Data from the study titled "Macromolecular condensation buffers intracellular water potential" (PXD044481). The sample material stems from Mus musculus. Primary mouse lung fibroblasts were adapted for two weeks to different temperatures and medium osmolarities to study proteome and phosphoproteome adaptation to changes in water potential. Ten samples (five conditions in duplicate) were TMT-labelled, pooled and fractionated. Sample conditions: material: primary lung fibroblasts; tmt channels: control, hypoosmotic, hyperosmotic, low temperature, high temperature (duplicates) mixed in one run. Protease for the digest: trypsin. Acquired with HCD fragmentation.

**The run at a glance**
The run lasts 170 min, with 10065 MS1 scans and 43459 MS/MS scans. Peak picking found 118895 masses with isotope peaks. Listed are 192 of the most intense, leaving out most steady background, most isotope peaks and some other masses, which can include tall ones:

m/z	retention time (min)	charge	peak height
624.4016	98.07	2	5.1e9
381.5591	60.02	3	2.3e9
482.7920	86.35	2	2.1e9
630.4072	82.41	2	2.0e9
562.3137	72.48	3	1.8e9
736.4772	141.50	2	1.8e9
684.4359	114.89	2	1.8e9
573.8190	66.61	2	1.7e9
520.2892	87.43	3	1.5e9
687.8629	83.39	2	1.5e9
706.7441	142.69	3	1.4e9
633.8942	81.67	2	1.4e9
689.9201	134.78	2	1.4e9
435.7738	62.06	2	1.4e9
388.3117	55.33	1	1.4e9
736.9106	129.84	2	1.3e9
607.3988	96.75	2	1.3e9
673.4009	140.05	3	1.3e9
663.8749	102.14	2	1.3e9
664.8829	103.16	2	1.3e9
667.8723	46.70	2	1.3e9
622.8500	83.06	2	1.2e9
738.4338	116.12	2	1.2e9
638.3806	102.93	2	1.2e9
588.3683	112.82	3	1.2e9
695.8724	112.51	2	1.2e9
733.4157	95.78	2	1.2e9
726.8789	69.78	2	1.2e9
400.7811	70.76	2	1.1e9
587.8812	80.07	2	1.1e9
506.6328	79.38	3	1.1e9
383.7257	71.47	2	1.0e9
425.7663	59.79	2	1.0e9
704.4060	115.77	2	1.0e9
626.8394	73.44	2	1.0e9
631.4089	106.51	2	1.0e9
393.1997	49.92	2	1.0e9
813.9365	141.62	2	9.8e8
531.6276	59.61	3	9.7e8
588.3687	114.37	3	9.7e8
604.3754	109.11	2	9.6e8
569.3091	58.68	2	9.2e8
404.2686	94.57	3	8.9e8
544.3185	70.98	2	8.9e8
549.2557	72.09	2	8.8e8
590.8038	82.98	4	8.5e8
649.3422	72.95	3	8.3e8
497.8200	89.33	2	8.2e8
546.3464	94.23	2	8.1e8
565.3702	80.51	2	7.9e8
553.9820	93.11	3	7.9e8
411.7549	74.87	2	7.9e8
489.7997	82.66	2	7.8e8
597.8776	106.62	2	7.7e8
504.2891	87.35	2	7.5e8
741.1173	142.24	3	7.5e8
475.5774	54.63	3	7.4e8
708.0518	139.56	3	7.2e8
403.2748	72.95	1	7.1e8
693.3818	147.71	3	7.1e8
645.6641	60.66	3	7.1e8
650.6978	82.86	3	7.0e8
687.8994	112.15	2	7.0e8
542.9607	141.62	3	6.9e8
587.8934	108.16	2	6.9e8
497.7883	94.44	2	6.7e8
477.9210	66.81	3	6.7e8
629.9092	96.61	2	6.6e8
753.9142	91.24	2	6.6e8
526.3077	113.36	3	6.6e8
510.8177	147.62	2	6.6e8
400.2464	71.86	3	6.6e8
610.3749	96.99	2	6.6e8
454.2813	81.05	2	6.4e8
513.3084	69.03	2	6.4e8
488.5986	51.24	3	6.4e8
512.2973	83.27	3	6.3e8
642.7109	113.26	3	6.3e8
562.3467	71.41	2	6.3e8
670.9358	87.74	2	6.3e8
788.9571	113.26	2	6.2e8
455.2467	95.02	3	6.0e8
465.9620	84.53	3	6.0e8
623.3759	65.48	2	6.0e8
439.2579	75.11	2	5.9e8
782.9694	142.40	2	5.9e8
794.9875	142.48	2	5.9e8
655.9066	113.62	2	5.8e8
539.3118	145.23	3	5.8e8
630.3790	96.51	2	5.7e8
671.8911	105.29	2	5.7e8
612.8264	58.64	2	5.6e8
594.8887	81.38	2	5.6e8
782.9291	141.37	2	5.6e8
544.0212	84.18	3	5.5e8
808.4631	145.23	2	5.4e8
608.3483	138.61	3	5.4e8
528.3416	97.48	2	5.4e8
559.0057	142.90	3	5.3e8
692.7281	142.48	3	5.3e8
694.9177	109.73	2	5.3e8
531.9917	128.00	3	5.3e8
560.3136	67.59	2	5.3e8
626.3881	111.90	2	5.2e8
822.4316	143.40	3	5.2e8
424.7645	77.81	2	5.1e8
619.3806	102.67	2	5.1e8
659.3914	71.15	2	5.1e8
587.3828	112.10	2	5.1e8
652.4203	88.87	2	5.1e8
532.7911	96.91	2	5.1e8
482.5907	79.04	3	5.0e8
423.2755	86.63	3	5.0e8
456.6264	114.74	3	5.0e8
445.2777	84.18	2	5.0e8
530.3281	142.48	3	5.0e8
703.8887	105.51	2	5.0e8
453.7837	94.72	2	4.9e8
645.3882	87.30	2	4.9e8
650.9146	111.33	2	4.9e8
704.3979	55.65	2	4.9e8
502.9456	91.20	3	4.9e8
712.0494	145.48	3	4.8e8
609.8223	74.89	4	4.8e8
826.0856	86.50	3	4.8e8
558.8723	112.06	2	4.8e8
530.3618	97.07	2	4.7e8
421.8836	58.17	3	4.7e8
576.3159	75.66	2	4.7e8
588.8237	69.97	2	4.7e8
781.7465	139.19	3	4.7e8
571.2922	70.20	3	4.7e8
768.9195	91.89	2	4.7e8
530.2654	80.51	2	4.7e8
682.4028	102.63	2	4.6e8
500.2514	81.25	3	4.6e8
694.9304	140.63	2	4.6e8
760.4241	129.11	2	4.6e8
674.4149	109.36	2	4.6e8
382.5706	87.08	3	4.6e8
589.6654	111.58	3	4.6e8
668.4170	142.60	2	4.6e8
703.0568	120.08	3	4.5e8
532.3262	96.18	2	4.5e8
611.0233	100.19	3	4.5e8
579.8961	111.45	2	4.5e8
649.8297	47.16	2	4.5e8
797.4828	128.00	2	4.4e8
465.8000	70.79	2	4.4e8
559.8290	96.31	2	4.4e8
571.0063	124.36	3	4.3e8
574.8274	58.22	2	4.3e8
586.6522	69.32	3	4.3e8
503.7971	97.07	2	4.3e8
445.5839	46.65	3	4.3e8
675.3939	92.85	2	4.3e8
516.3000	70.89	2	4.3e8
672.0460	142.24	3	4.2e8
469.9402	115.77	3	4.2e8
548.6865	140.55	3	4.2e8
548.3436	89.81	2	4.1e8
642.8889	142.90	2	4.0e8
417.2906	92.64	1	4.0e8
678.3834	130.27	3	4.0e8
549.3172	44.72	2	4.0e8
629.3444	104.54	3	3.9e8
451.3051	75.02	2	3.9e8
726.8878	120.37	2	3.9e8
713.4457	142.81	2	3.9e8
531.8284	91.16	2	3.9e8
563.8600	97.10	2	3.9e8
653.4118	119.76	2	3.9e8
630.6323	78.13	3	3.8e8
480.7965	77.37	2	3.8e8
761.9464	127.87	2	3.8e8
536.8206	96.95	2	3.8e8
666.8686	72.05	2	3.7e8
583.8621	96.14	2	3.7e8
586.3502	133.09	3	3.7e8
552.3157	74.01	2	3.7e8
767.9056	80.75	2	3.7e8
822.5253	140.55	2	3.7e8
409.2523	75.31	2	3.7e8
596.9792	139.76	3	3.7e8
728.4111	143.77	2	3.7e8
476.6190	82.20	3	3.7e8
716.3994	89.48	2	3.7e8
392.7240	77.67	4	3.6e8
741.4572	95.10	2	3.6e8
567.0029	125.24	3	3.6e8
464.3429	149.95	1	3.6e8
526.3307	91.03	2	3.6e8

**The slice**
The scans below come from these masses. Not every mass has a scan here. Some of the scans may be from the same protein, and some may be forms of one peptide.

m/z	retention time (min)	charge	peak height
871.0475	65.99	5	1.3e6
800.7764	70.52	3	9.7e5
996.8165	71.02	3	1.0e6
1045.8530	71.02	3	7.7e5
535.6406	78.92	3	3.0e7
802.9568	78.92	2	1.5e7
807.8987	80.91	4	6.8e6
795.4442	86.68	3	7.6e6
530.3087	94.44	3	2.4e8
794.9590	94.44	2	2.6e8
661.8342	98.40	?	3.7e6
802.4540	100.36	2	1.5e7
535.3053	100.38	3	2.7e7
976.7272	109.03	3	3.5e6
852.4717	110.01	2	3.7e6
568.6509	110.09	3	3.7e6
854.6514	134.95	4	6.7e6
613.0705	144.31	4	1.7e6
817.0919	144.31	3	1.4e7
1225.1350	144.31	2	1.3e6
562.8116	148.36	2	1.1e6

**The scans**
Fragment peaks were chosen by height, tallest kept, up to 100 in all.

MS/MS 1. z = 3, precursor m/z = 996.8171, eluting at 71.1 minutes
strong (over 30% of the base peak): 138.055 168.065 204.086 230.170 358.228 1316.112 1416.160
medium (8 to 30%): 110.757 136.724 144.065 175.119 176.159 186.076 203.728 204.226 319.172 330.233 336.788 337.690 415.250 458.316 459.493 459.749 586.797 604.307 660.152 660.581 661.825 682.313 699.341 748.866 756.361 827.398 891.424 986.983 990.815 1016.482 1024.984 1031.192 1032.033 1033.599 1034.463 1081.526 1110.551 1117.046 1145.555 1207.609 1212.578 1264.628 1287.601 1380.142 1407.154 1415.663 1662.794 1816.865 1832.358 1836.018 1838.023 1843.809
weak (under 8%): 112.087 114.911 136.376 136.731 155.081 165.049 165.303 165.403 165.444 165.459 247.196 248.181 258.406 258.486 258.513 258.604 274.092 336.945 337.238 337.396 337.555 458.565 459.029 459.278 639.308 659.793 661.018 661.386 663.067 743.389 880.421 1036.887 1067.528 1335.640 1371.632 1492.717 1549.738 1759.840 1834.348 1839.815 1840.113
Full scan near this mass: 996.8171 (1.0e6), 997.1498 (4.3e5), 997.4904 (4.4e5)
Candidate: (tmt)-QGPSGSSGERGPP(ox)GPMGPP(ox)GLAGPPGESGR
Estimated confidence: leaning
Also possible: none in contention
What each peak is: 175.119 -> y1, 319.172 -> y3, 699.341 -> y7, 756.361 -> y8, 827.398 -> y9, 1110.551 -> y12, 1207.609 -> y13, 604.307 -> y13^2+, 1264.628 -> y14, 1492.717 -> y16, 1549.738 -> y17, 1662.794 -> y18, 1759.840 -> y19, 880.421 -> y19^2+, 1816.865 -> y20, 986.983 -> y21^2+, 1287.601 -> y28^2+, 1316.112 -> y29^2+, 358.228 -> b1, 415.250 -> b2, 743.389 -> b6, 1016.482 -> b9, 586.797 -> b10^2+, 748.866 -> b14^2+, 891.424 -> b17^2+, 1024.984 -> b20^2+, 1081.526 -> b21^2+, 1117.046 -> b22^2+, 1145.555 -> b23^2+, 1335.640 -> b27^2+, 682.313 -> y7-17, 1212.578 -> b11-17, 330.233 -> a1, 990.815 -> parent-18^3+, 112.087 -> R-17 immonium, 230.170 -> intact tag

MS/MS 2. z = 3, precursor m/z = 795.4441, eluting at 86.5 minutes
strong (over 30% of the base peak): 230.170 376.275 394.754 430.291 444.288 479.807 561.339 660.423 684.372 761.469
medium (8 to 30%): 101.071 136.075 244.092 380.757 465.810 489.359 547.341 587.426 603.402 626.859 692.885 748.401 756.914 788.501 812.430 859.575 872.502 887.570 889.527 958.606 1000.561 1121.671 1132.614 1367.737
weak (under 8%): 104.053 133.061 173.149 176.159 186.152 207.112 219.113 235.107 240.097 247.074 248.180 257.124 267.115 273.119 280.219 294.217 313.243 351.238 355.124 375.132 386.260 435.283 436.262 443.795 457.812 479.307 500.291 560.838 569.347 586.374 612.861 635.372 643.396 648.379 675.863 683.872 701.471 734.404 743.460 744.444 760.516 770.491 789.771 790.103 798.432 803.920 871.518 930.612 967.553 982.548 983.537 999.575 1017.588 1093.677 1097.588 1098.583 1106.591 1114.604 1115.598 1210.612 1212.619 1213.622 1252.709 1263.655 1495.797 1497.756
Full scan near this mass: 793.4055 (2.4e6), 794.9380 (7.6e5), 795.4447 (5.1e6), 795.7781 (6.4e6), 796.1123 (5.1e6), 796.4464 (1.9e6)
Candidate: (tmt)-K(tmt)NSVAYMDQQTGNLK(tmt)
Estimated confidence: confident
Also possible: none in contention
What each peak is: 376.275 -> y1, 489.359 -> y2, 603.402 -> y3, 660.423 -> y4, 761.469 -> y5, 889.527 -> y6, 1017.588 -> y7, 1132.614 -> y8, 1263.655 -> y9, 1497.756 -> y11, 587.426 -> b1, 294.217 -> b1^2+, 701.471 -> b2, 351.238 -> b2^2+, 788.501 -> b3, 394.754 -> b3^2+, 887.570 -> b4, 444.288 -> b4^2+, 958.606 -> b5, 479.807 -> b5^2+, 1121.671 -> b6, 561.339 -> b6^2+, 1252.709 -> b7, 626.859 -> b7^2+, 1367.737 -> b8, 684.372 -> b8^2+, 1495.797 -> b9, 748.401 -> b9^2+, 812.430 -> b10^2+, 586.374 -> y3-17, 643.396 -> y4-17, 743.460 -> y5-18, 744.444 -> y5-17, 871.518 -> y6-18, 872.502 -> y6-17, 436.262 -> y6-18^2+, 999.575 -> y7-18, 1000.561 -> y7-17, 500.291 -> y7-18^2+, 1114.604 -> y8-18, 770.491 -> b3-18, 435.283 -> b4-18^2+, 675.863 -> b8-17^2+, 803.920 -> b10-17^2+, 859.575 -> a4, 930.612 -> a5, 1093.677 -> a6, 789.771 -> parent-17^3+, 207.112 -> AY-28 internal, 235.107 -> AY internal, 244.092 -> DQ internal, 247.074 -> MD internal, 257.124 -> QQ internal, 273.119 -> TGN internal, 375.132 -> MDQ internal, 101.071 -> Q immonium, 104.053 -> M immonium, 136.075 -> Y immonium, 230.170 -> intact tag, 790.103 -> parent-17^3+ isotope

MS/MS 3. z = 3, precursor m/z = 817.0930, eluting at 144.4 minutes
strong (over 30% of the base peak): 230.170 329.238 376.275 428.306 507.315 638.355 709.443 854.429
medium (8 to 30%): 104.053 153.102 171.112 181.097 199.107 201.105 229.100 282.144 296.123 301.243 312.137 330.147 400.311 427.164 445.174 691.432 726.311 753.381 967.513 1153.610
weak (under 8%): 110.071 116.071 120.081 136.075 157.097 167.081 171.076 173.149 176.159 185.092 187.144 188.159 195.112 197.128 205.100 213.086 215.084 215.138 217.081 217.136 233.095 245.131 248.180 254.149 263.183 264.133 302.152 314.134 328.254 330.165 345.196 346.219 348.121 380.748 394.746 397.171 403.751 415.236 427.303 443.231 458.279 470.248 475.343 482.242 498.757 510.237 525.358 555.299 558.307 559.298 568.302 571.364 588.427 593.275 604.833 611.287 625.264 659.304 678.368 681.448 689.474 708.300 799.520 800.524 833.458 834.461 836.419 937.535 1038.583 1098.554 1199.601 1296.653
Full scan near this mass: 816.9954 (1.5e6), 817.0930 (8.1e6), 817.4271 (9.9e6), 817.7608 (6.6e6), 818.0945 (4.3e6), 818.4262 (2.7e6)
Candidate: (tmt)-VVPPSPMTDPTMLTDMMK(tmt)
Estimated confidence: confident
Also possible: none in contention
What each peak is: 376.275 -> y1, 507.315 -> y2, 638.355 -> y3, 753.381 -> y4, 854.429 -> y5, 967.513 -> y6, 1098.554 -> y7, 1199.601 -> y8, 1296.653 -> y9, 329.238 -> b1, 428.306 -> b2, 525.358 -> b3, 709.443 -> b5, 937.535 -> b7, 1038.583 -> b8, 1153.610 -> b9, 836.419 -> y5-18, 691.432 -> b5-18, 301.243 -> a1, 400.311 -> a2, 681.448 -> a5, 157.097 -> PS-28 internal, 167.081 -> PS-18 internal, 171.112 -> PT-28 internal, 181.097 -> PT-18 internal, 185.092 -> PS internal, 187.144 -> LT-28 internal, 195.112 -> PP internal, 197.128 -> VP internal, 199.107 -> PT internal, 201.105 -> PM-28 internal, 205.100 -> MT-28 internal, 213.086 -> DP internal, 215.084 -> MT-18 internal, 215.138 -> LT internal, 217.081 -> TD internal, 217.136 -> ML-28 internal, 229.100 -> PM internal, 233.095 -> MT internal, 245.131 -> ML internal, 264.133 -> PPS-18 internal, 282.144 -> PPS internal, 296.123 -> TDP-18 internal, 312.137 -> PMT-18 internal, 314.134 -> TDP internal, 330.147 -> PMT internal, 330.165 -> LTD internal, 348.121 -> MTD internal, 443.231 -> PTML internal, 445.174 -> PMTD internal, 510.237 -> PPSPM internal, 611.287 -> PPSPMT internal, 659.304 -> PTMLTD internal, 104.053 -> M immonium, 230.170 -> intact tag

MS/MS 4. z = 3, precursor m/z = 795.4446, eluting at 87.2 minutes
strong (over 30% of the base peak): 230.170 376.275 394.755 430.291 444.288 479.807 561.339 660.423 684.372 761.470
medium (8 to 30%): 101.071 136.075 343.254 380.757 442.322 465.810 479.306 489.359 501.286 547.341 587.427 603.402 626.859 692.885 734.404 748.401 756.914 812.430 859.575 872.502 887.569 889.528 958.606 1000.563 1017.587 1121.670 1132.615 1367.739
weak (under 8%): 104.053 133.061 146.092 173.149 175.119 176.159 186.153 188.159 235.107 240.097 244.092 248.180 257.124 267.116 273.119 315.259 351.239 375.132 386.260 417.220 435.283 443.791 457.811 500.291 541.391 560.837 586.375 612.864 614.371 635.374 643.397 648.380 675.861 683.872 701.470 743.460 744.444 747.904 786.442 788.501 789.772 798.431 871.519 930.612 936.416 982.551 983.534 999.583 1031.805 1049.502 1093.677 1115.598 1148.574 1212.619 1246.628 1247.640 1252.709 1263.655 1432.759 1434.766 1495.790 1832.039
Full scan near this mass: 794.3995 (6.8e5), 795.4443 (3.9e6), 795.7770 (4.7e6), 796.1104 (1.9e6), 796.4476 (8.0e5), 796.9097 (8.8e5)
Same precursor as scan 2. Recurring here: that scan's y2, y3, y4, y5, y6, y7, y8 and y9.
Candidate: (tmt)-K(tmt)NSVAYMDQQTGNLK(tmt)
Estimated confidence: confident
Also possible: none in contention
What each peak is: 376.275 -> y1, 489.359 -> y2, 603.402 -> y3, 660.423 -> y4, 761.470 -> y5, 889.528 -> y6, 1017.587 -> y7, 1132.615 -> y8, 1263.655 -> y9, 587.427 -> b1, 701.470 -> b2, 351.239 -> b2^2+, 788.501 -> b3, 394.755 -> b3^2+, 887.569 -> b4, 444.288 -> b4^2+, 958.606 -> b5, 479.807 -> b5^2+, 1121.670 -> b6, 561.339 -> b6^2+, 1252.709 -> b7, 626.859 -> b7^2+, 1367.739 -> b8, 684.372 -> b8^2+, 1495.790 -> b9, 748.401 -> b9^2+, 812.430 -> b10^2+, 586.375 -> y3-17, 643.397 -> y4-17, 743.460 -> y5-18, 744.444 -> y5-17, 871.519 -> y6-18, 872.502 -> y6-17, 999.583 -> y7-18, 1000.563 -> y7-17, 500.291 -> y7-18^2+, 1246.628 -> y9-17, 435.283 -> b4-18^2+, 675.861 -> b8-17^2+, 859.575 -> a4, 930.612 -> a5, 1093.677 -> a6, 789.772 -> parent-17^3+, 235.107 -> AY internal, 244.092 -> DQ internal, 257.124 -> QQ internal, 273.119 -> TGN internal, 375.132 -> MDQ internal, 101.071 -> Q immonium, 104.053 -> M immonium, 136.075 -> Y immonium, 230.170 -> intact tag

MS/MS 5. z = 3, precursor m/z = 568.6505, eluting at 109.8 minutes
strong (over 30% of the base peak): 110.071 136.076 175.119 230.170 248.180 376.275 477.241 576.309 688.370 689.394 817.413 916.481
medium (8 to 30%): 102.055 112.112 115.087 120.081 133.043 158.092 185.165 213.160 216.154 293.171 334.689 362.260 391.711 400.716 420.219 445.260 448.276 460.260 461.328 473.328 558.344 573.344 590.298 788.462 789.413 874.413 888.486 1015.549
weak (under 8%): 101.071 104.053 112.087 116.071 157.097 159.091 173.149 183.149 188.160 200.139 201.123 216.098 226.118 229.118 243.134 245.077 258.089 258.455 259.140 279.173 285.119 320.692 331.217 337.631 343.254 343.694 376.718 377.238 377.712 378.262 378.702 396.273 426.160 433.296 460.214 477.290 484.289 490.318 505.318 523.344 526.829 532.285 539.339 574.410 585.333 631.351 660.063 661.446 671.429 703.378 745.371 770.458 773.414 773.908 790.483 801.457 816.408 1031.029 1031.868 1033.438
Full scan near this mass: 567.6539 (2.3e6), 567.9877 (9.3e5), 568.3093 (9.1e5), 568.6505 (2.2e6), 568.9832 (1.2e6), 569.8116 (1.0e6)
Candidate: (tmt)-TEIDEVVLVGGSTR
Estimated confidence: confident
Also possible: none in contention
What each peak is: 175.119 -> y1, 420.219 -> y4, 477.241 -> y5, 576.309 -> y6, 689.394 -> y7, 788.462 -> y8, 331.217 -> b1, 460.260 -> b2, 573.344 -> b3, 688.370 -> b4, 817.413 -> b5, 916.481 -> b6, 1015.549 -> b7, 158.092 -> y1-17, 259.140 -> y2-17, 460.214 -> y5-17, 770.458 -> y8-18, 789.413 -> a5, 888.486 -> a6, 102.055 -> E immonium, 112.087 -> R-17 immonium, 230.170 -> intact tag

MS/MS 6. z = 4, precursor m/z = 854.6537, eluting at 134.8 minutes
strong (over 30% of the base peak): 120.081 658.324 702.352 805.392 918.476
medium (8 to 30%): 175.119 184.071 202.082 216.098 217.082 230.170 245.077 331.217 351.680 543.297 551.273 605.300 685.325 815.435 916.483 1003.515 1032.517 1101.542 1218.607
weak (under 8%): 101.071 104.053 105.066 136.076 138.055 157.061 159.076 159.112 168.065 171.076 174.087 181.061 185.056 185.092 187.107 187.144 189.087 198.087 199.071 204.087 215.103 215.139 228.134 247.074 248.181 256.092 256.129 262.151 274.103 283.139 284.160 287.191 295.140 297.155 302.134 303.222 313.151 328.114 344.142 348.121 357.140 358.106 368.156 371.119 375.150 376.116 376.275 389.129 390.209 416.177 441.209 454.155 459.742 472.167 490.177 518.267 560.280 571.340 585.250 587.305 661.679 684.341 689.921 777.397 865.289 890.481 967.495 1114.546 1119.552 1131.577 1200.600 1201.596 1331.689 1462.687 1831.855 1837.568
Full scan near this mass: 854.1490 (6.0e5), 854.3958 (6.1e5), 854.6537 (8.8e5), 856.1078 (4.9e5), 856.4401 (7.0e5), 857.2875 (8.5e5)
Candidate: (tmt)-TPDDFLNSVDEMDTGDTISQSTLPSQQSR at M+2
Estimated confidence: confident
Also possible: none in contention
What each peak is: 175.119 -> y1, 262.151 -> y2, 390.209 -> y3, 518.267 -> y4, 605.300 -> y5, 702.352 -> y6, 351.680 -> y6^2+, 815.435 -> y7, 916.483 -> y8, 1003.515 -> y9, 1131.577 -> y10, 1331.689 -> y12, 331.217 -> b1, 543.297 -> b3, 658.324 -> b4, 805.392 -> b5, 918.476 -> b6, 1032.517 -> b7, 1119.552 -> b8, 1218.607 -> b9, 1462.687 -> b11, 684.341 -> y6-18, 685.325 -> y6-17, 1114.546 -> y10-17, 1101.542 -> b8-18, 1200.600 -> b9-18, 1201.596 -> b9-17, 303.222 -> a1, 777.397 -> a5, 890.481 -> a6, 159.076 -> TG internal, 159.112 -> SV-28 internal, 171.076 -> ST-18 internal, 174.087 -> NS-28 internal, 184.071 -> NS-18 internal, 185.092 -> PS internal, 187.107 -> SV internal, 187.144 -> TI-28 internal, 189.087 -> ST internal, 198.087 -> SQ-18 internal, 199.071 -> DT-18 internal, 202.082 -> NS internal, 215.103 -> VD internal, 215.139 -> TI internal, 216.098 -> SQ internal, 217.082 -> DT internal, 228.134 -> LN internal, 245.077 -> DE internal, 247.074 -> MD internal, 256.092 -> DTG-18 internal, 274.103 -> DTG internal, 295.140 -> PSQ-18 internal, 302.134 -> SVD internal, 313.151 -> PSQ internal, 328.114 -> PDD internal, 344.142 -> VDE internal, 348.121 -> MDT internal, 358.106 -> DEM-18 internal, 375.150 -> TGDT internal, 376.116 -> DEM internal, 389.129 -> DTGD internal, 416.177 -> NSVD internal, 441.209 -> PSQQ internal, 101.071 -> Q immonium, 104.053 -> M immonium, 120.081 -> F immonium, 230.170 -> intact tag

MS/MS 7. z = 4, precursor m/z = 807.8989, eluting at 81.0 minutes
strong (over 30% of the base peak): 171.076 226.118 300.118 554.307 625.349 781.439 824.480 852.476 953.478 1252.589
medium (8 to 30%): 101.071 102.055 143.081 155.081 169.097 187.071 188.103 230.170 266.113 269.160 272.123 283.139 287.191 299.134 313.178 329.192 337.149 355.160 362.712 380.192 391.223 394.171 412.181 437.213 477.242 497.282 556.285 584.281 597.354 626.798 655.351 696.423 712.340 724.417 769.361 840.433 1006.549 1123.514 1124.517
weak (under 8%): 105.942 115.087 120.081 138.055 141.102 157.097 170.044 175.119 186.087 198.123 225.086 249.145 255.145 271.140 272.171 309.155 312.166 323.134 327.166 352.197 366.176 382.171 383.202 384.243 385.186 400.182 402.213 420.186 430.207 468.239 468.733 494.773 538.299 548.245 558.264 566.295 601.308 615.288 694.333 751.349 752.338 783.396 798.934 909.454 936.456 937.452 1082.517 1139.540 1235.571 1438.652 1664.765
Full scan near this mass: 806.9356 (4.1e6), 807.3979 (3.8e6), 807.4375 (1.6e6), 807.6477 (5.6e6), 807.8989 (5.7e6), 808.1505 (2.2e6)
Candidate: (tmt)-GHRGFSGLQGPPGSPGSPGEQ(deam)GPSGASGPAGPR at M+1
Estimated confidence: leaning
Also possible: (tmt)-GHRGFSGLQ(deam)GPPGSPGSPGEQGPSGASGPAGPR at M+1, doubtful
What each peak is (best match): 175.119 -> y1, 272.171 -> y2, 329.192 -> y3, 497.282 -> y5, 249.145 -> y5^2+, 554.307 -> y6, 953.478 -> y11, 477.242 -> y11^2+, 1139.540 -> y13, 287.191 -> b1, 255.145 -> y2-17, 312.166 -> y3-17, 383.202 -> y4-17, 936.456 -> y11-17, 468.239 -> y11-18^2+, 468.733 -> y11-17^2+, 101.071 -> Q immonium, 102.055 -> E immonium, 120.081 -> F immonium, 230.170 -> intact tag, 937.452 -> y11-17 isotope

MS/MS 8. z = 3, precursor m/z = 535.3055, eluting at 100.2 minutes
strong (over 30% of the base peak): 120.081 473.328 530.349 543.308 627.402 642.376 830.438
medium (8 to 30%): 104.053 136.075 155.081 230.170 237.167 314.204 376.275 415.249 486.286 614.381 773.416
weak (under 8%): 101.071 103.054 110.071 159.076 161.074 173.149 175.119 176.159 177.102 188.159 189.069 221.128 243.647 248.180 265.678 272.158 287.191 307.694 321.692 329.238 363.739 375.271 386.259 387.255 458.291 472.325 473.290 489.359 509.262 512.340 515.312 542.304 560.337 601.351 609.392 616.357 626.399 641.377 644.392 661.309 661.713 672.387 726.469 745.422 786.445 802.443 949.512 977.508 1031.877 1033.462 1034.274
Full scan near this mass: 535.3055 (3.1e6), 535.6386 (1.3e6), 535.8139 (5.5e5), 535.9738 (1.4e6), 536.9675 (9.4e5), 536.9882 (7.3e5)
Candidate: (tmt)-GQAGVMGFPGPK(tmt)
Estimated confidence: confident
Also possible: none in contention
What each peak is: 376.275 -> y1, 473.328 -> y2, 237.167 -> y2^2+, 530.349 -> y3, 265.678 -> y3^2+, 627.402 -> y4, 314.204 -> y4^2+, 287.191 -> b1, 415.249 -> b2, 486.286 -> b3, 543.308 -> b4, 642.376 -> b5, 773.416 -> b6, 830.438 -> b7, 977.508 -> b8, 512.340 -> y3-18, 609.392 -> y4-18, 387.255 -> a2, 458.291 -> a3, 515.312 -> a4, 614.381 -> a5, 745.422 -> a6, 802.443 -> a7, 949.512 -> a8, 155.081 -> PG internal, 161.074 -> MG-28 internal, 189.069 -> MG internal, 101.071 -> Q immonium, 104.053 -> M immonium, 120.081 -> F immonium, 230.170 -> intact tag

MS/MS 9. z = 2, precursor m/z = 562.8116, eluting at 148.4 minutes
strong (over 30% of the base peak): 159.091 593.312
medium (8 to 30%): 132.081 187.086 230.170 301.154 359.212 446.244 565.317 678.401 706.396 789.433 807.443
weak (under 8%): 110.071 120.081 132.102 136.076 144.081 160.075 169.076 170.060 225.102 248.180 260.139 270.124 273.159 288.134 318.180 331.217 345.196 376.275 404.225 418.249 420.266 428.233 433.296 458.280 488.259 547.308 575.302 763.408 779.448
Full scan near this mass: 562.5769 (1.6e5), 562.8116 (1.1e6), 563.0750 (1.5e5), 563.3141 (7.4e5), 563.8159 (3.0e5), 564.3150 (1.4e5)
Candidate: (tmt)-ESFLTWL
Estimated confidence: confident
Also possible: none in contention
What each peak is: 132.102 -> y1, 318.180 -> y2, 359.212 -> b1, 446.244 -> b2, 593.312 -> b3, 706.396 -> b4, 807.443 -> b5, 428.233 -> b2-18, 575.302 -> b3-18, 789.433 -> b5-18, 331.217 -> a1, 418.249 -> a2, 565.317 -> a3, 678.401 -> a4, 779.448 -> a5, 260.139 -> TW-28 internal, 270.124 -> TW-18 internal, 288.134 -> TW internal, 120.081 -> F immonium, 159.091 -> W immonium, 230.170 -> intact tag

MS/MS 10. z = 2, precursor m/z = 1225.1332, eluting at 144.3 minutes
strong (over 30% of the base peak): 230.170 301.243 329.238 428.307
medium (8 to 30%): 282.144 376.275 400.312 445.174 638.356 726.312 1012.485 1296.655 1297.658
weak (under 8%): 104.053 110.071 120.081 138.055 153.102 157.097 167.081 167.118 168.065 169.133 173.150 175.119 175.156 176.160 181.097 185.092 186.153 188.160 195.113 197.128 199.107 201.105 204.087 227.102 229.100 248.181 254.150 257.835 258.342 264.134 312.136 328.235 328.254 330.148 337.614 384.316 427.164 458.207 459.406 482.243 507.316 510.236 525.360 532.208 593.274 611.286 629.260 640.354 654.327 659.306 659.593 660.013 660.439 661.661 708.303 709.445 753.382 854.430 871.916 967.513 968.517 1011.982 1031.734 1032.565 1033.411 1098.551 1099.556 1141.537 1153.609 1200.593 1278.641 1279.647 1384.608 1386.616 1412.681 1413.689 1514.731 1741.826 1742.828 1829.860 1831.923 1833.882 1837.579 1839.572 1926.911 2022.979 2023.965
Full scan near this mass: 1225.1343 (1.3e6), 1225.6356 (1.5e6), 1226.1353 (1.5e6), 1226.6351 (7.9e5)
The same neutral mass as scan 3, at another charge and at about the same time. The peaks in common include scan 3's y1, y2, y3, y4, y5, y6, y7 and y9.
Candidate: (tmt)-VVPPSPMTDPTMLTDMMK(tmt)
Estimated confidence: confident
Also possible: none in contention
What each peak is: 376.275 -> y1, 507.316 -> y2, 638.356 -> y3, 753.382 -> y4, 854.430 -> y5, 967.513 -> y6, 1098.551 -> y7, 1296.655 -> y9, 329.238 -> b1, 428.307 -> b2, 525.360 -> b3, 709.445 -> b5, 1153.609 -> b9, 1278.641 -> y9-18, 301.243 -> a1, 400.312 -> a2, 157.097 -> PS-28 internal, 167.081 -> PS-18 internal, 167.118 -> PP-28 internal, 169.133 -> VP-28 internal, 181.097 -> PT-18 internal, 185.092 -> PS internal, 195.113 -> PP internal, 197.128 -> VP internal, 199.107 -> PT internal, 201.105 -> PM-28 internal, 229.100 -> PM internal, 264.134 -> PPS-18 internal, 282.144 -> PPS internal, 312.136 -> PMT-18 internal, 330.148 -> PMT internal, 445.174 -> PMTD internal, 510.236 -> PPSPM internal, 611.286 -> PPSPMT internal, 629.260 -> PSPMTD internal, 659.306 -> PTMLTD internal, 104.053 -> M immonium, 230.170 -> intact tag, 968.517 -> y6 isotope, 1279.647 -> y9-18 isotope, 1297.658 -> y9 isotope

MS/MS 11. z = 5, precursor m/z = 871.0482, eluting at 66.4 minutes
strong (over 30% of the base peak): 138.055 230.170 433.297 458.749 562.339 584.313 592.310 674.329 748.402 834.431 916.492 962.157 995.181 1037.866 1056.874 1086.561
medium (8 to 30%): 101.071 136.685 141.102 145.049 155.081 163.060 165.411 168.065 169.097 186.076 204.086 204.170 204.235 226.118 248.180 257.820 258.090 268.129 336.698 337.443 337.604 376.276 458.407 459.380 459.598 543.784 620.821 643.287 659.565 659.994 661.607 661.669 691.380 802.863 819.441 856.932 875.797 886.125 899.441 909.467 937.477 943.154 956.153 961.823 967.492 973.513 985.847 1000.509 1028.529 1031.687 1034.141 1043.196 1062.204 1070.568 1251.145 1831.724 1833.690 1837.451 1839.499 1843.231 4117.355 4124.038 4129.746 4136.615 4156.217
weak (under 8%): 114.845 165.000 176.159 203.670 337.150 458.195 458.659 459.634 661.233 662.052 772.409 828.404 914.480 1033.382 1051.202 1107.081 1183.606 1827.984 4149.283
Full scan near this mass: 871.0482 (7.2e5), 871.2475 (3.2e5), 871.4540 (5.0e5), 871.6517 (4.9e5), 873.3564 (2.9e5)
Candidate: (tmt)-GNSGEPGAP(ox)GNK(tmt)GDTGAK(tmt)GEP(ox)GATGVQGPP(ox)GPAGEEGK(tmt)
Estimated confidence: leaning
Also possible: none in contention
What each peak is: 376.276 -> y1, 433.297 -> y2, 562.339 -> y3, 691.380 -> y4, 748.402 -> y5, 819.441 -> y6, 916.492 -> y7, 458.749 -> y7^2+, 973.513 -> y8, 1086.561 -> y9, 543.784 -> y9^2+, 1183.606 -> y10, 592.310 -> y10^2+, 620.821 -> y11^2+, 674.329 -> b5, 828.404 -> b7, 899.441 -> b8, 856.932 -> b14^2+, 909.467 -> b23^3+, 943.154 -> b24^3+, 962.157 -> b25^3+, 995.181 -> b26^3+, 1037.866 -> b27^3+, 1056.874 -> b28^3+, 141.102 -> PA-28 internal, 155.081 -> PG internal, 169.097 -> PA internal, 226.118 -> PGA internal, 268.129 -> GPP(ox) internal, 101.071 -> Q immonium, 230.170 -> intact tag

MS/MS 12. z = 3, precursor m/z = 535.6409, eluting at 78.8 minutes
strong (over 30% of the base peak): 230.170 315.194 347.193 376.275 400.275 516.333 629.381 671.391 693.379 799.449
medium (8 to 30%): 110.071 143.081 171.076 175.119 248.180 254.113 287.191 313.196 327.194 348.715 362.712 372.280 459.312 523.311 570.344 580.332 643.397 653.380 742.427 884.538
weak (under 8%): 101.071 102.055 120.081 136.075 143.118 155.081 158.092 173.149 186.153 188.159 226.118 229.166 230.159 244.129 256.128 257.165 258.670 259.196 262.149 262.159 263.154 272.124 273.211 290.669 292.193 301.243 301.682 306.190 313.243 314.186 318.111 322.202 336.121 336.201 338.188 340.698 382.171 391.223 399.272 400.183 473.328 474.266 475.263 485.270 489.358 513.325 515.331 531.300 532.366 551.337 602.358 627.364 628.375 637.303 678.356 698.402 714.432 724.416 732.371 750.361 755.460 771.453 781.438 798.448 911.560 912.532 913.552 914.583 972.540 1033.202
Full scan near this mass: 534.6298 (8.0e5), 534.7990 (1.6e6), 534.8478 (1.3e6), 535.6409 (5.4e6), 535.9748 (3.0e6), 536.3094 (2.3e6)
Candidate: (tmt)-GLP(ox)GTAGLP(ox)GM(ox)K(tmt)
Estimated confidence: fairly confident
Also possible: none in contention
What each peak is: 376.275 -> y1, 523.311 -> y2, 262.159 -> y2^2+, 580.332 -> y3, 290.669 -> y3^2+, 693.379 -> y4, 347.193 -> y4^2+, 287.191 -> b1, 400.275 -> b2, 513.325 -> b3, 570.344 -> b4, 671.391 -> b5, 742.427 -> b6, 799.449 -> b7, 912.532 -> b8, 459.312 -> y2-64, 230.159 -> y2-64^2+, 516.333 -> y3-64, 258.670 -> y3-64^2+, 629.381 -> y4-64, 315.194 -> y4-64^2+, 653.380 -> b5-18, 724.416 -> b6-18, 781.438 -> b7-18, 259.196 -> a1, 372.280 -> a2, 643.397 -> a5, 714.432 -> a6, 771.453 -> a7, 884.538 -> a8, 143.081 -> P(ox)G-28 internal, 171.076 -> P(ox)G internal, 254.113 -> P(ox)GT-18 internal, 272.124 -> P(ox)GT internal, 318.111 -> P(ox)GM(ox) internal, 400.183 -> P(ox)GTAG internal, 230.170 -> intact tag

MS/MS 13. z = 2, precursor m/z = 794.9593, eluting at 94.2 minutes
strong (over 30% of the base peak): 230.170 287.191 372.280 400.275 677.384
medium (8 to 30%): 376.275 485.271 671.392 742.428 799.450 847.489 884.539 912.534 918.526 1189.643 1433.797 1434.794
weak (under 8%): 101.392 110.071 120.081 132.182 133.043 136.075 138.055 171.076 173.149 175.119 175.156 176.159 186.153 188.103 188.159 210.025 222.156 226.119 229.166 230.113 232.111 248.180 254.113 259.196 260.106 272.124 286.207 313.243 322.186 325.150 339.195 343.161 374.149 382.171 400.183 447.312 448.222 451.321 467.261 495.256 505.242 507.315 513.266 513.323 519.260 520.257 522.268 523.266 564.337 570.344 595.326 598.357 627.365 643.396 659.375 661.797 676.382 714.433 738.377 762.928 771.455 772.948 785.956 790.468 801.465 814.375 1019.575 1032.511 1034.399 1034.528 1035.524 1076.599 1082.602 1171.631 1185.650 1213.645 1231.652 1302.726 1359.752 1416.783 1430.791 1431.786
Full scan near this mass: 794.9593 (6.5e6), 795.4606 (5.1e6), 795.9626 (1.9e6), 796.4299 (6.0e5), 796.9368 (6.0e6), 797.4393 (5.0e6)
Against scan 12, the neutral mass is about 16.00 Da lighter. Recurring here: scan 12's b2, b3, b4, b5, b6, b7, b8 and y1. Shifted by that mass: scan 12's y2 to 507.315, y3 to 564.337, y4 to 677.384.
Candidate: (tmt)-GLP(ox)GTAGLP(ox)GMK(tmt)
Estimated confidence: fairly confident
Also possible: none in contention
What each peak is: 376.275 -> y1, 507.315 -> y2, 564.337 -> y3, 677.384 -> y4, 790.468 -> y5, 847.489 -> y6, 918.526 -> y7, 1019.575 -> y8, 1076.599 -> y9, 1189.643 -> y10, 595.326 -> y10^2+, 1302.726 -> y11, 287.191 -> b1, 400.275 -> b2, 513.323 -> b3, 570.344 -> b4, 671.392 -> b5, 742.428 -> b6, 799.450 -> b7, 912.534 -> b8, 1082.602 -> b10, 1213.645 -> b11, 659.375 -> y4-18, 1171.631 -> y10-18, 259.196 -> a1, 372.280 -> a2, 643.396 -> a5, 714.433 -> a6, 771.455 -> a7, 884.539 -> a8, 1185.650 -> a11, 785.956 -> parent-18^2+, 171.076 -> P(ox)G internal, 230.113 -> GTA internal, 254.113 -> P(ox)GT-18 internal, 272.124 -> P(ox)GT internal, 343.161 -> P(ox)GTA internal, 400.183 -> P(ox)GTAG internal, 513.266 -> P(ox)GTAGL internal, 230.170 -> intact tag

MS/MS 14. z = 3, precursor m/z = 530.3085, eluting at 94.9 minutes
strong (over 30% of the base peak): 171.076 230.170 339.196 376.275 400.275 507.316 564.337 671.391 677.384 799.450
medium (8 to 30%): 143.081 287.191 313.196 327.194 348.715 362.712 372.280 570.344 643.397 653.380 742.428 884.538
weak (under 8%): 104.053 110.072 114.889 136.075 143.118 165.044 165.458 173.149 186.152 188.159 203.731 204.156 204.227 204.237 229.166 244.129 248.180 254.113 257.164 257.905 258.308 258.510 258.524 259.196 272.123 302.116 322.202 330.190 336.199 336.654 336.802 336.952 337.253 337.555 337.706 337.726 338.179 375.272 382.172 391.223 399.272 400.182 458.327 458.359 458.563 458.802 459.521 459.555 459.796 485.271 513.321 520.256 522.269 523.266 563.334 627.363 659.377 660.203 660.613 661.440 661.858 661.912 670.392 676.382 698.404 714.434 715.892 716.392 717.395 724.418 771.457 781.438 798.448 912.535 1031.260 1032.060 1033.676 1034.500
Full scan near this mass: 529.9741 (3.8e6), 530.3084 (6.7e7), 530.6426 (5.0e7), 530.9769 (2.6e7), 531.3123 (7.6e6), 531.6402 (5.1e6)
The same neutral mass as scan 13, at another charge. Recurring here: that scan's b5, b6, b7, b8, y1, y2, y3 and y4.
Candidate: (tmt)-GLP(ox)GTAGLP(ox)GMK(tmt)
Estimated confidence: fairly confident
Also possible: none in contention
What each peak is: 376.275 -> y1, 507.316 -> y2, 564.337 -> y3, 677.384 -> y4, 339.196 -> y4^2+, 287.191 -> b1, 400.275 -> b2, 513.321 -> b3, 570.344 -> b4, 671.391 -> b5, 742.428 -> b6, 799.450 -> b7, 912.535 -> b8, 659.377 -> y4-18, 653.380 -> b5-18, 724.418 -> b6-18, 781.438 -> b7-18, 259.196 -> a1, 372.280 -> a2, 643.397 -> a5, 714.434 -> a6, 771.457 -> a7, 884.538 -> a8, 143.081 -> P(ox)G-28 internal, 171.076 -> P(ox)G internal, 254.113 -> P(ox)GT-18 internal, 272.123 -> P(ox)GT internal, 302.116 -> P(ox)GM internal, 400.182 -> P(ox)GTAG internal, 104.053 -> M immonium, 230.170 -> intact tag

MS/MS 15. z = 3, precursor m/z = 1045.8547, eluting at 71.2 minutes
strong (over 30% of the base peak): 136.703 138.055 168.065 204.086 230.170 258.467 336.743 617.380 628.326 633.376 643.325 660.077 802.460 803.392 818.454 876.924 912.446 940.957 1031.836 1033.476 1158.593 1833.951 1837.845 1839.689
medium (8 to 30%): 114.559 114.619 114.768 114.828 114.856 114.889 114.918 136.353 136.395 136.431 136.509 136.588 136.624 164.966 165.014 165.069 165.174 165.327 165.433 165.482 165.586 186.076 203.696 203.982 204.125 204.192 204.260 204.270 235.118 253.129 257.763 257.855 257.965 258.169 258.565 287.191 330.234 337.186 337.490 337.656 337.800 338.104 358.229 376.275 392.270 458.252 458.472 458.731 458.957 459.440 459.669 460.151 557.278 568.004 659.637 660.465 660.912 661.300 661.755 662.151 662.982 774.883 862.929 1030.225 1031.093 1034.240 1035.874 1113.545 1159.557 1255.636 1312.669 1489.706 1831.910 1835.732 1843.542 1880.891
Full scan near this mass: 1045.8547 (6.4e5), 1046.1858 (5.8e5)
Candidate: (tmt)-GAP(ox)GDRGEAGPP(ox)GPAGFAGPP(ox)GADGQP(ox)GAK(tmt)
Estimated confidence: doubtful
Also possible: none in contention
What each peak is: 376.275 -> y1, 617.380 -> y4, 802.460 -> y6, 1158.593 -> y10, 1255.636 -> y11, 628.326 -> y11^2+, 1312.669 -> y12, 287.191 -> b1, 358.229 -> b2, 643.325 -> b5, 1113.545 -> b10, 557.278 -> b10^2+, 774.883 -> b15^2+, 803.392 -> b16^2+, 876.924 -> b17^2+, 912.446 -> b18^2+, 1880.891 -> b19, 940.957 -> b19^2+, 330.234 -> a2, 230.170 -> intact tag

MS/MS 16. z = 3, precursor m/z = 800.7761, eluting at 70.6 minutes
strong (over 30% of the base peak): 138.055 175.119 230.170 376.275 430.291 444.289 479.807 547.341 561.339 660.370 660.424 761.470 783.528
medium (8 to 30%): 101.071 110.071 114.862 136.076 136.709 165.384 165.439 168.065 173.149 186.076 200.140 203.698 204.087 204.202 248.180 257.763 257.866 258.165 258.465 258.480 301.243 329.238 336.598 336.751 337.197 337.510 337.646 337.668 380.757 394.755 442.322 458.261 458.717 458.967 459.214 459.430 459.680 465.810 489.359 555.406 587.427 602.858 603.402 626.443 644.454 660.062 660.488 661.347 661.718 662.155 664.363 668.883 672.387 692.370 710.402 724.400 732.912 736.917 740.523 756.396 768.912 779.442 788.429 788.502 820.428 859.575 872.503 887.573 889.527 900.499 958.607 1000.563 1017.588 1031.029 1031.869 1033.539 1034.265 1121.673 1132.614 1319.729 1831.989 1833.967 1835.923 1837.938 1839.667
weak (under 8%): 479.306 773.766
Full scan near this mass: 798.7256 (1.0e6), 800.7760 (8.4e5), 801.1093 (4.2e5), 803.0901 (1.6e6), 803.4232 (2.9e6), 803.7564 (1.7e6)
Relative to scan 4, this peptide measures about 15.99 Da heavier. Shared peaks include that scan's y1, y2, y3, y4, y5, y6, y7 and y8. Shifted by that mass, divided by the ion's charge: scan 4's b8^2+ to 692.370, b9^2+ to 756.396, b10^2+ to 820.428.
Candidate: (tmt)-K(tmt)NSVAYM(ox)DQQTGNLK(tmt)
Estimated confidence: confident
Also possible: none in contention
What each peak is: 376.275 -> y1, 489.359 -> y2, 603.402 -> y3, 660.424 -> y4, 761.470 -> y5, 889.527 -> y6, 1017.588 -> y7, 1132.614 -> y8, 587.427 -> b1, 788.502 -> b3, 394.755 -> b3^2+, 887.573 -> b4, 444.289 -> b4^2+, 958.607 -> b5, 479.807 -> b5^2+, 1121.673 -> b6, 561.339 -> b6^2+, 692.370 -> b8^2+, 756.396 -> b9^2+, 820.428 -> b10^2+, 872.503 -> y6-17, 1000.563 -> y7-17, 1319.729 -> b8-64, 859.575 -> a4, 779.442 -> parent-64^3+, 101.071 -> Q immonium, 136.076 -> Y immonium, 230.170 -> intact tag

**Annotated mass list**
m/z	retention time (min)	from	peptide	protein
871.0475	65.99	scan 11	(tmt)-GNSGEPGAP(ox)GNK(tmt)GDTGAK(tmt)GEP(ox)GATGVQGPP(ox)GPAGEEGK(tmt) (uncertain)	Col1a1, if the peptide is right
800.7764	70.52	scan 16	(tmt)-K(tmt)NSVAYM(ox)DQQTGNLK(tmt)	Col1a1
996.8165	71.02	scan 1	(tmt)-QGPSGSSGERGPP(ox)GPMGPP(ox)GLAGPPGESGR (uncertain)	Col1a1, if the peptide is right
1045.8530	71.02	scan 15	(tmt)-GAP(ox)GDRGEAGPP(ox)GPAGFAGPP(ox)GADGQP(ox)GAK(tmt) (only a guess)	Col1a1, if the peptide is right
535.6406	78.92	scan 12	(tmt)-GLP(ox)GTAGLP(ox)GM(ox)K(tmt)	Col1a1
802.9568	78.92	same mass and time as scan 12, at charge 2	(tmt)-GLP(ox)GTAGLP(ox)GM(ox)K(tmt)	Col1a1
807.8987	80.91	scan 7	(tmt)-GHRGFSGLQGPPGSPGSPGEQ(deam)GPSGASGPAGPR at M+1 (uncertain)	Col1a1
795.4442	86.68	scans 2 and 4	(tmt)-K(tmt)NSVAYMDQQTGNLK(tmt)	Col1a1
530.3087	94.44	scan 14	(tmt)-GLP(ox)GTAGLP(ox)GMK(tmt)	Col1a1
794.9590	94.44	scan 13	(tmt)-GLP(ox)GTAGLP(ox)GMK(tmt)	Col1a1
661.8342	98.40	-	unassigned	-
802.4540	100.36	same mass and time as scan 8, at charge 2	(tmt)-GQAGVMGFPGPK(tmt)	Col1a1
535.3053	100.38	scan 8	(tmt)-GQAGVMGFPGPK(tmt)	Col1a1
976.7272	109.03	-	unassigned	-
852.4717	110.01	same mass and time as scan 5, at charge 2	(tmt)-TEIDEVVLVGGSTR	Hspa13
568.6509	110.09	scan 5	(tmt)-TEIDEVVLVGGSTR	Hspa13
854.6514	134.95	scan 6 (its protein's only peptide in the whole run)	(tmt)-TPDDFLNSVDEMDTGDTISQSTLPSQQSR at M+2	Yap1 (rests on one peptide)
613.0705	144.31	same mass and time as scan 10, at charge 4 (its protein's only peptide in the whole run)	(tmt)-VVPPSPMTDPTMLTDMMK(tmt)	Emc3 (rests on one peptide)
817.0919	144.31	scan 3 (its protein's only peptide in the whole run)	(tmt)-VVPPSPMTDPTMLTDMMK(tmt)	Emc3 (rests on one peptide)
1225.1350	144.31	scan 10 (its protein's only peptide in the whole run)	(tmt)-VVPPSPMTDPTMLTDMMK(tmt)	Emc3 (rests on one peptide)
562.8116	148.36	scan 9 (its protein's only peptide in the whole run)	(tmt)-ESFLTWL	Yap1 (rests on one peptide)

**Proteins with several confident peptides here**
- Scans 2, 4, 7, 8, 12, 13, 14 and 16: 4 peptides of Collagen alpha-1(I) chain (Col1a1, P11087). These scans cover residues 243-254, 564-575, 1098-1130 and 1360-1374 of its 1453 residues. Scans 1, 11 and 15 may belong here too.
- Scans 6 and 9: 2 peptides of Transcriptional coactivator YAP1 (Yap1, P46938). These scans cover residues 397-425 and 482-488 of its 488 residues.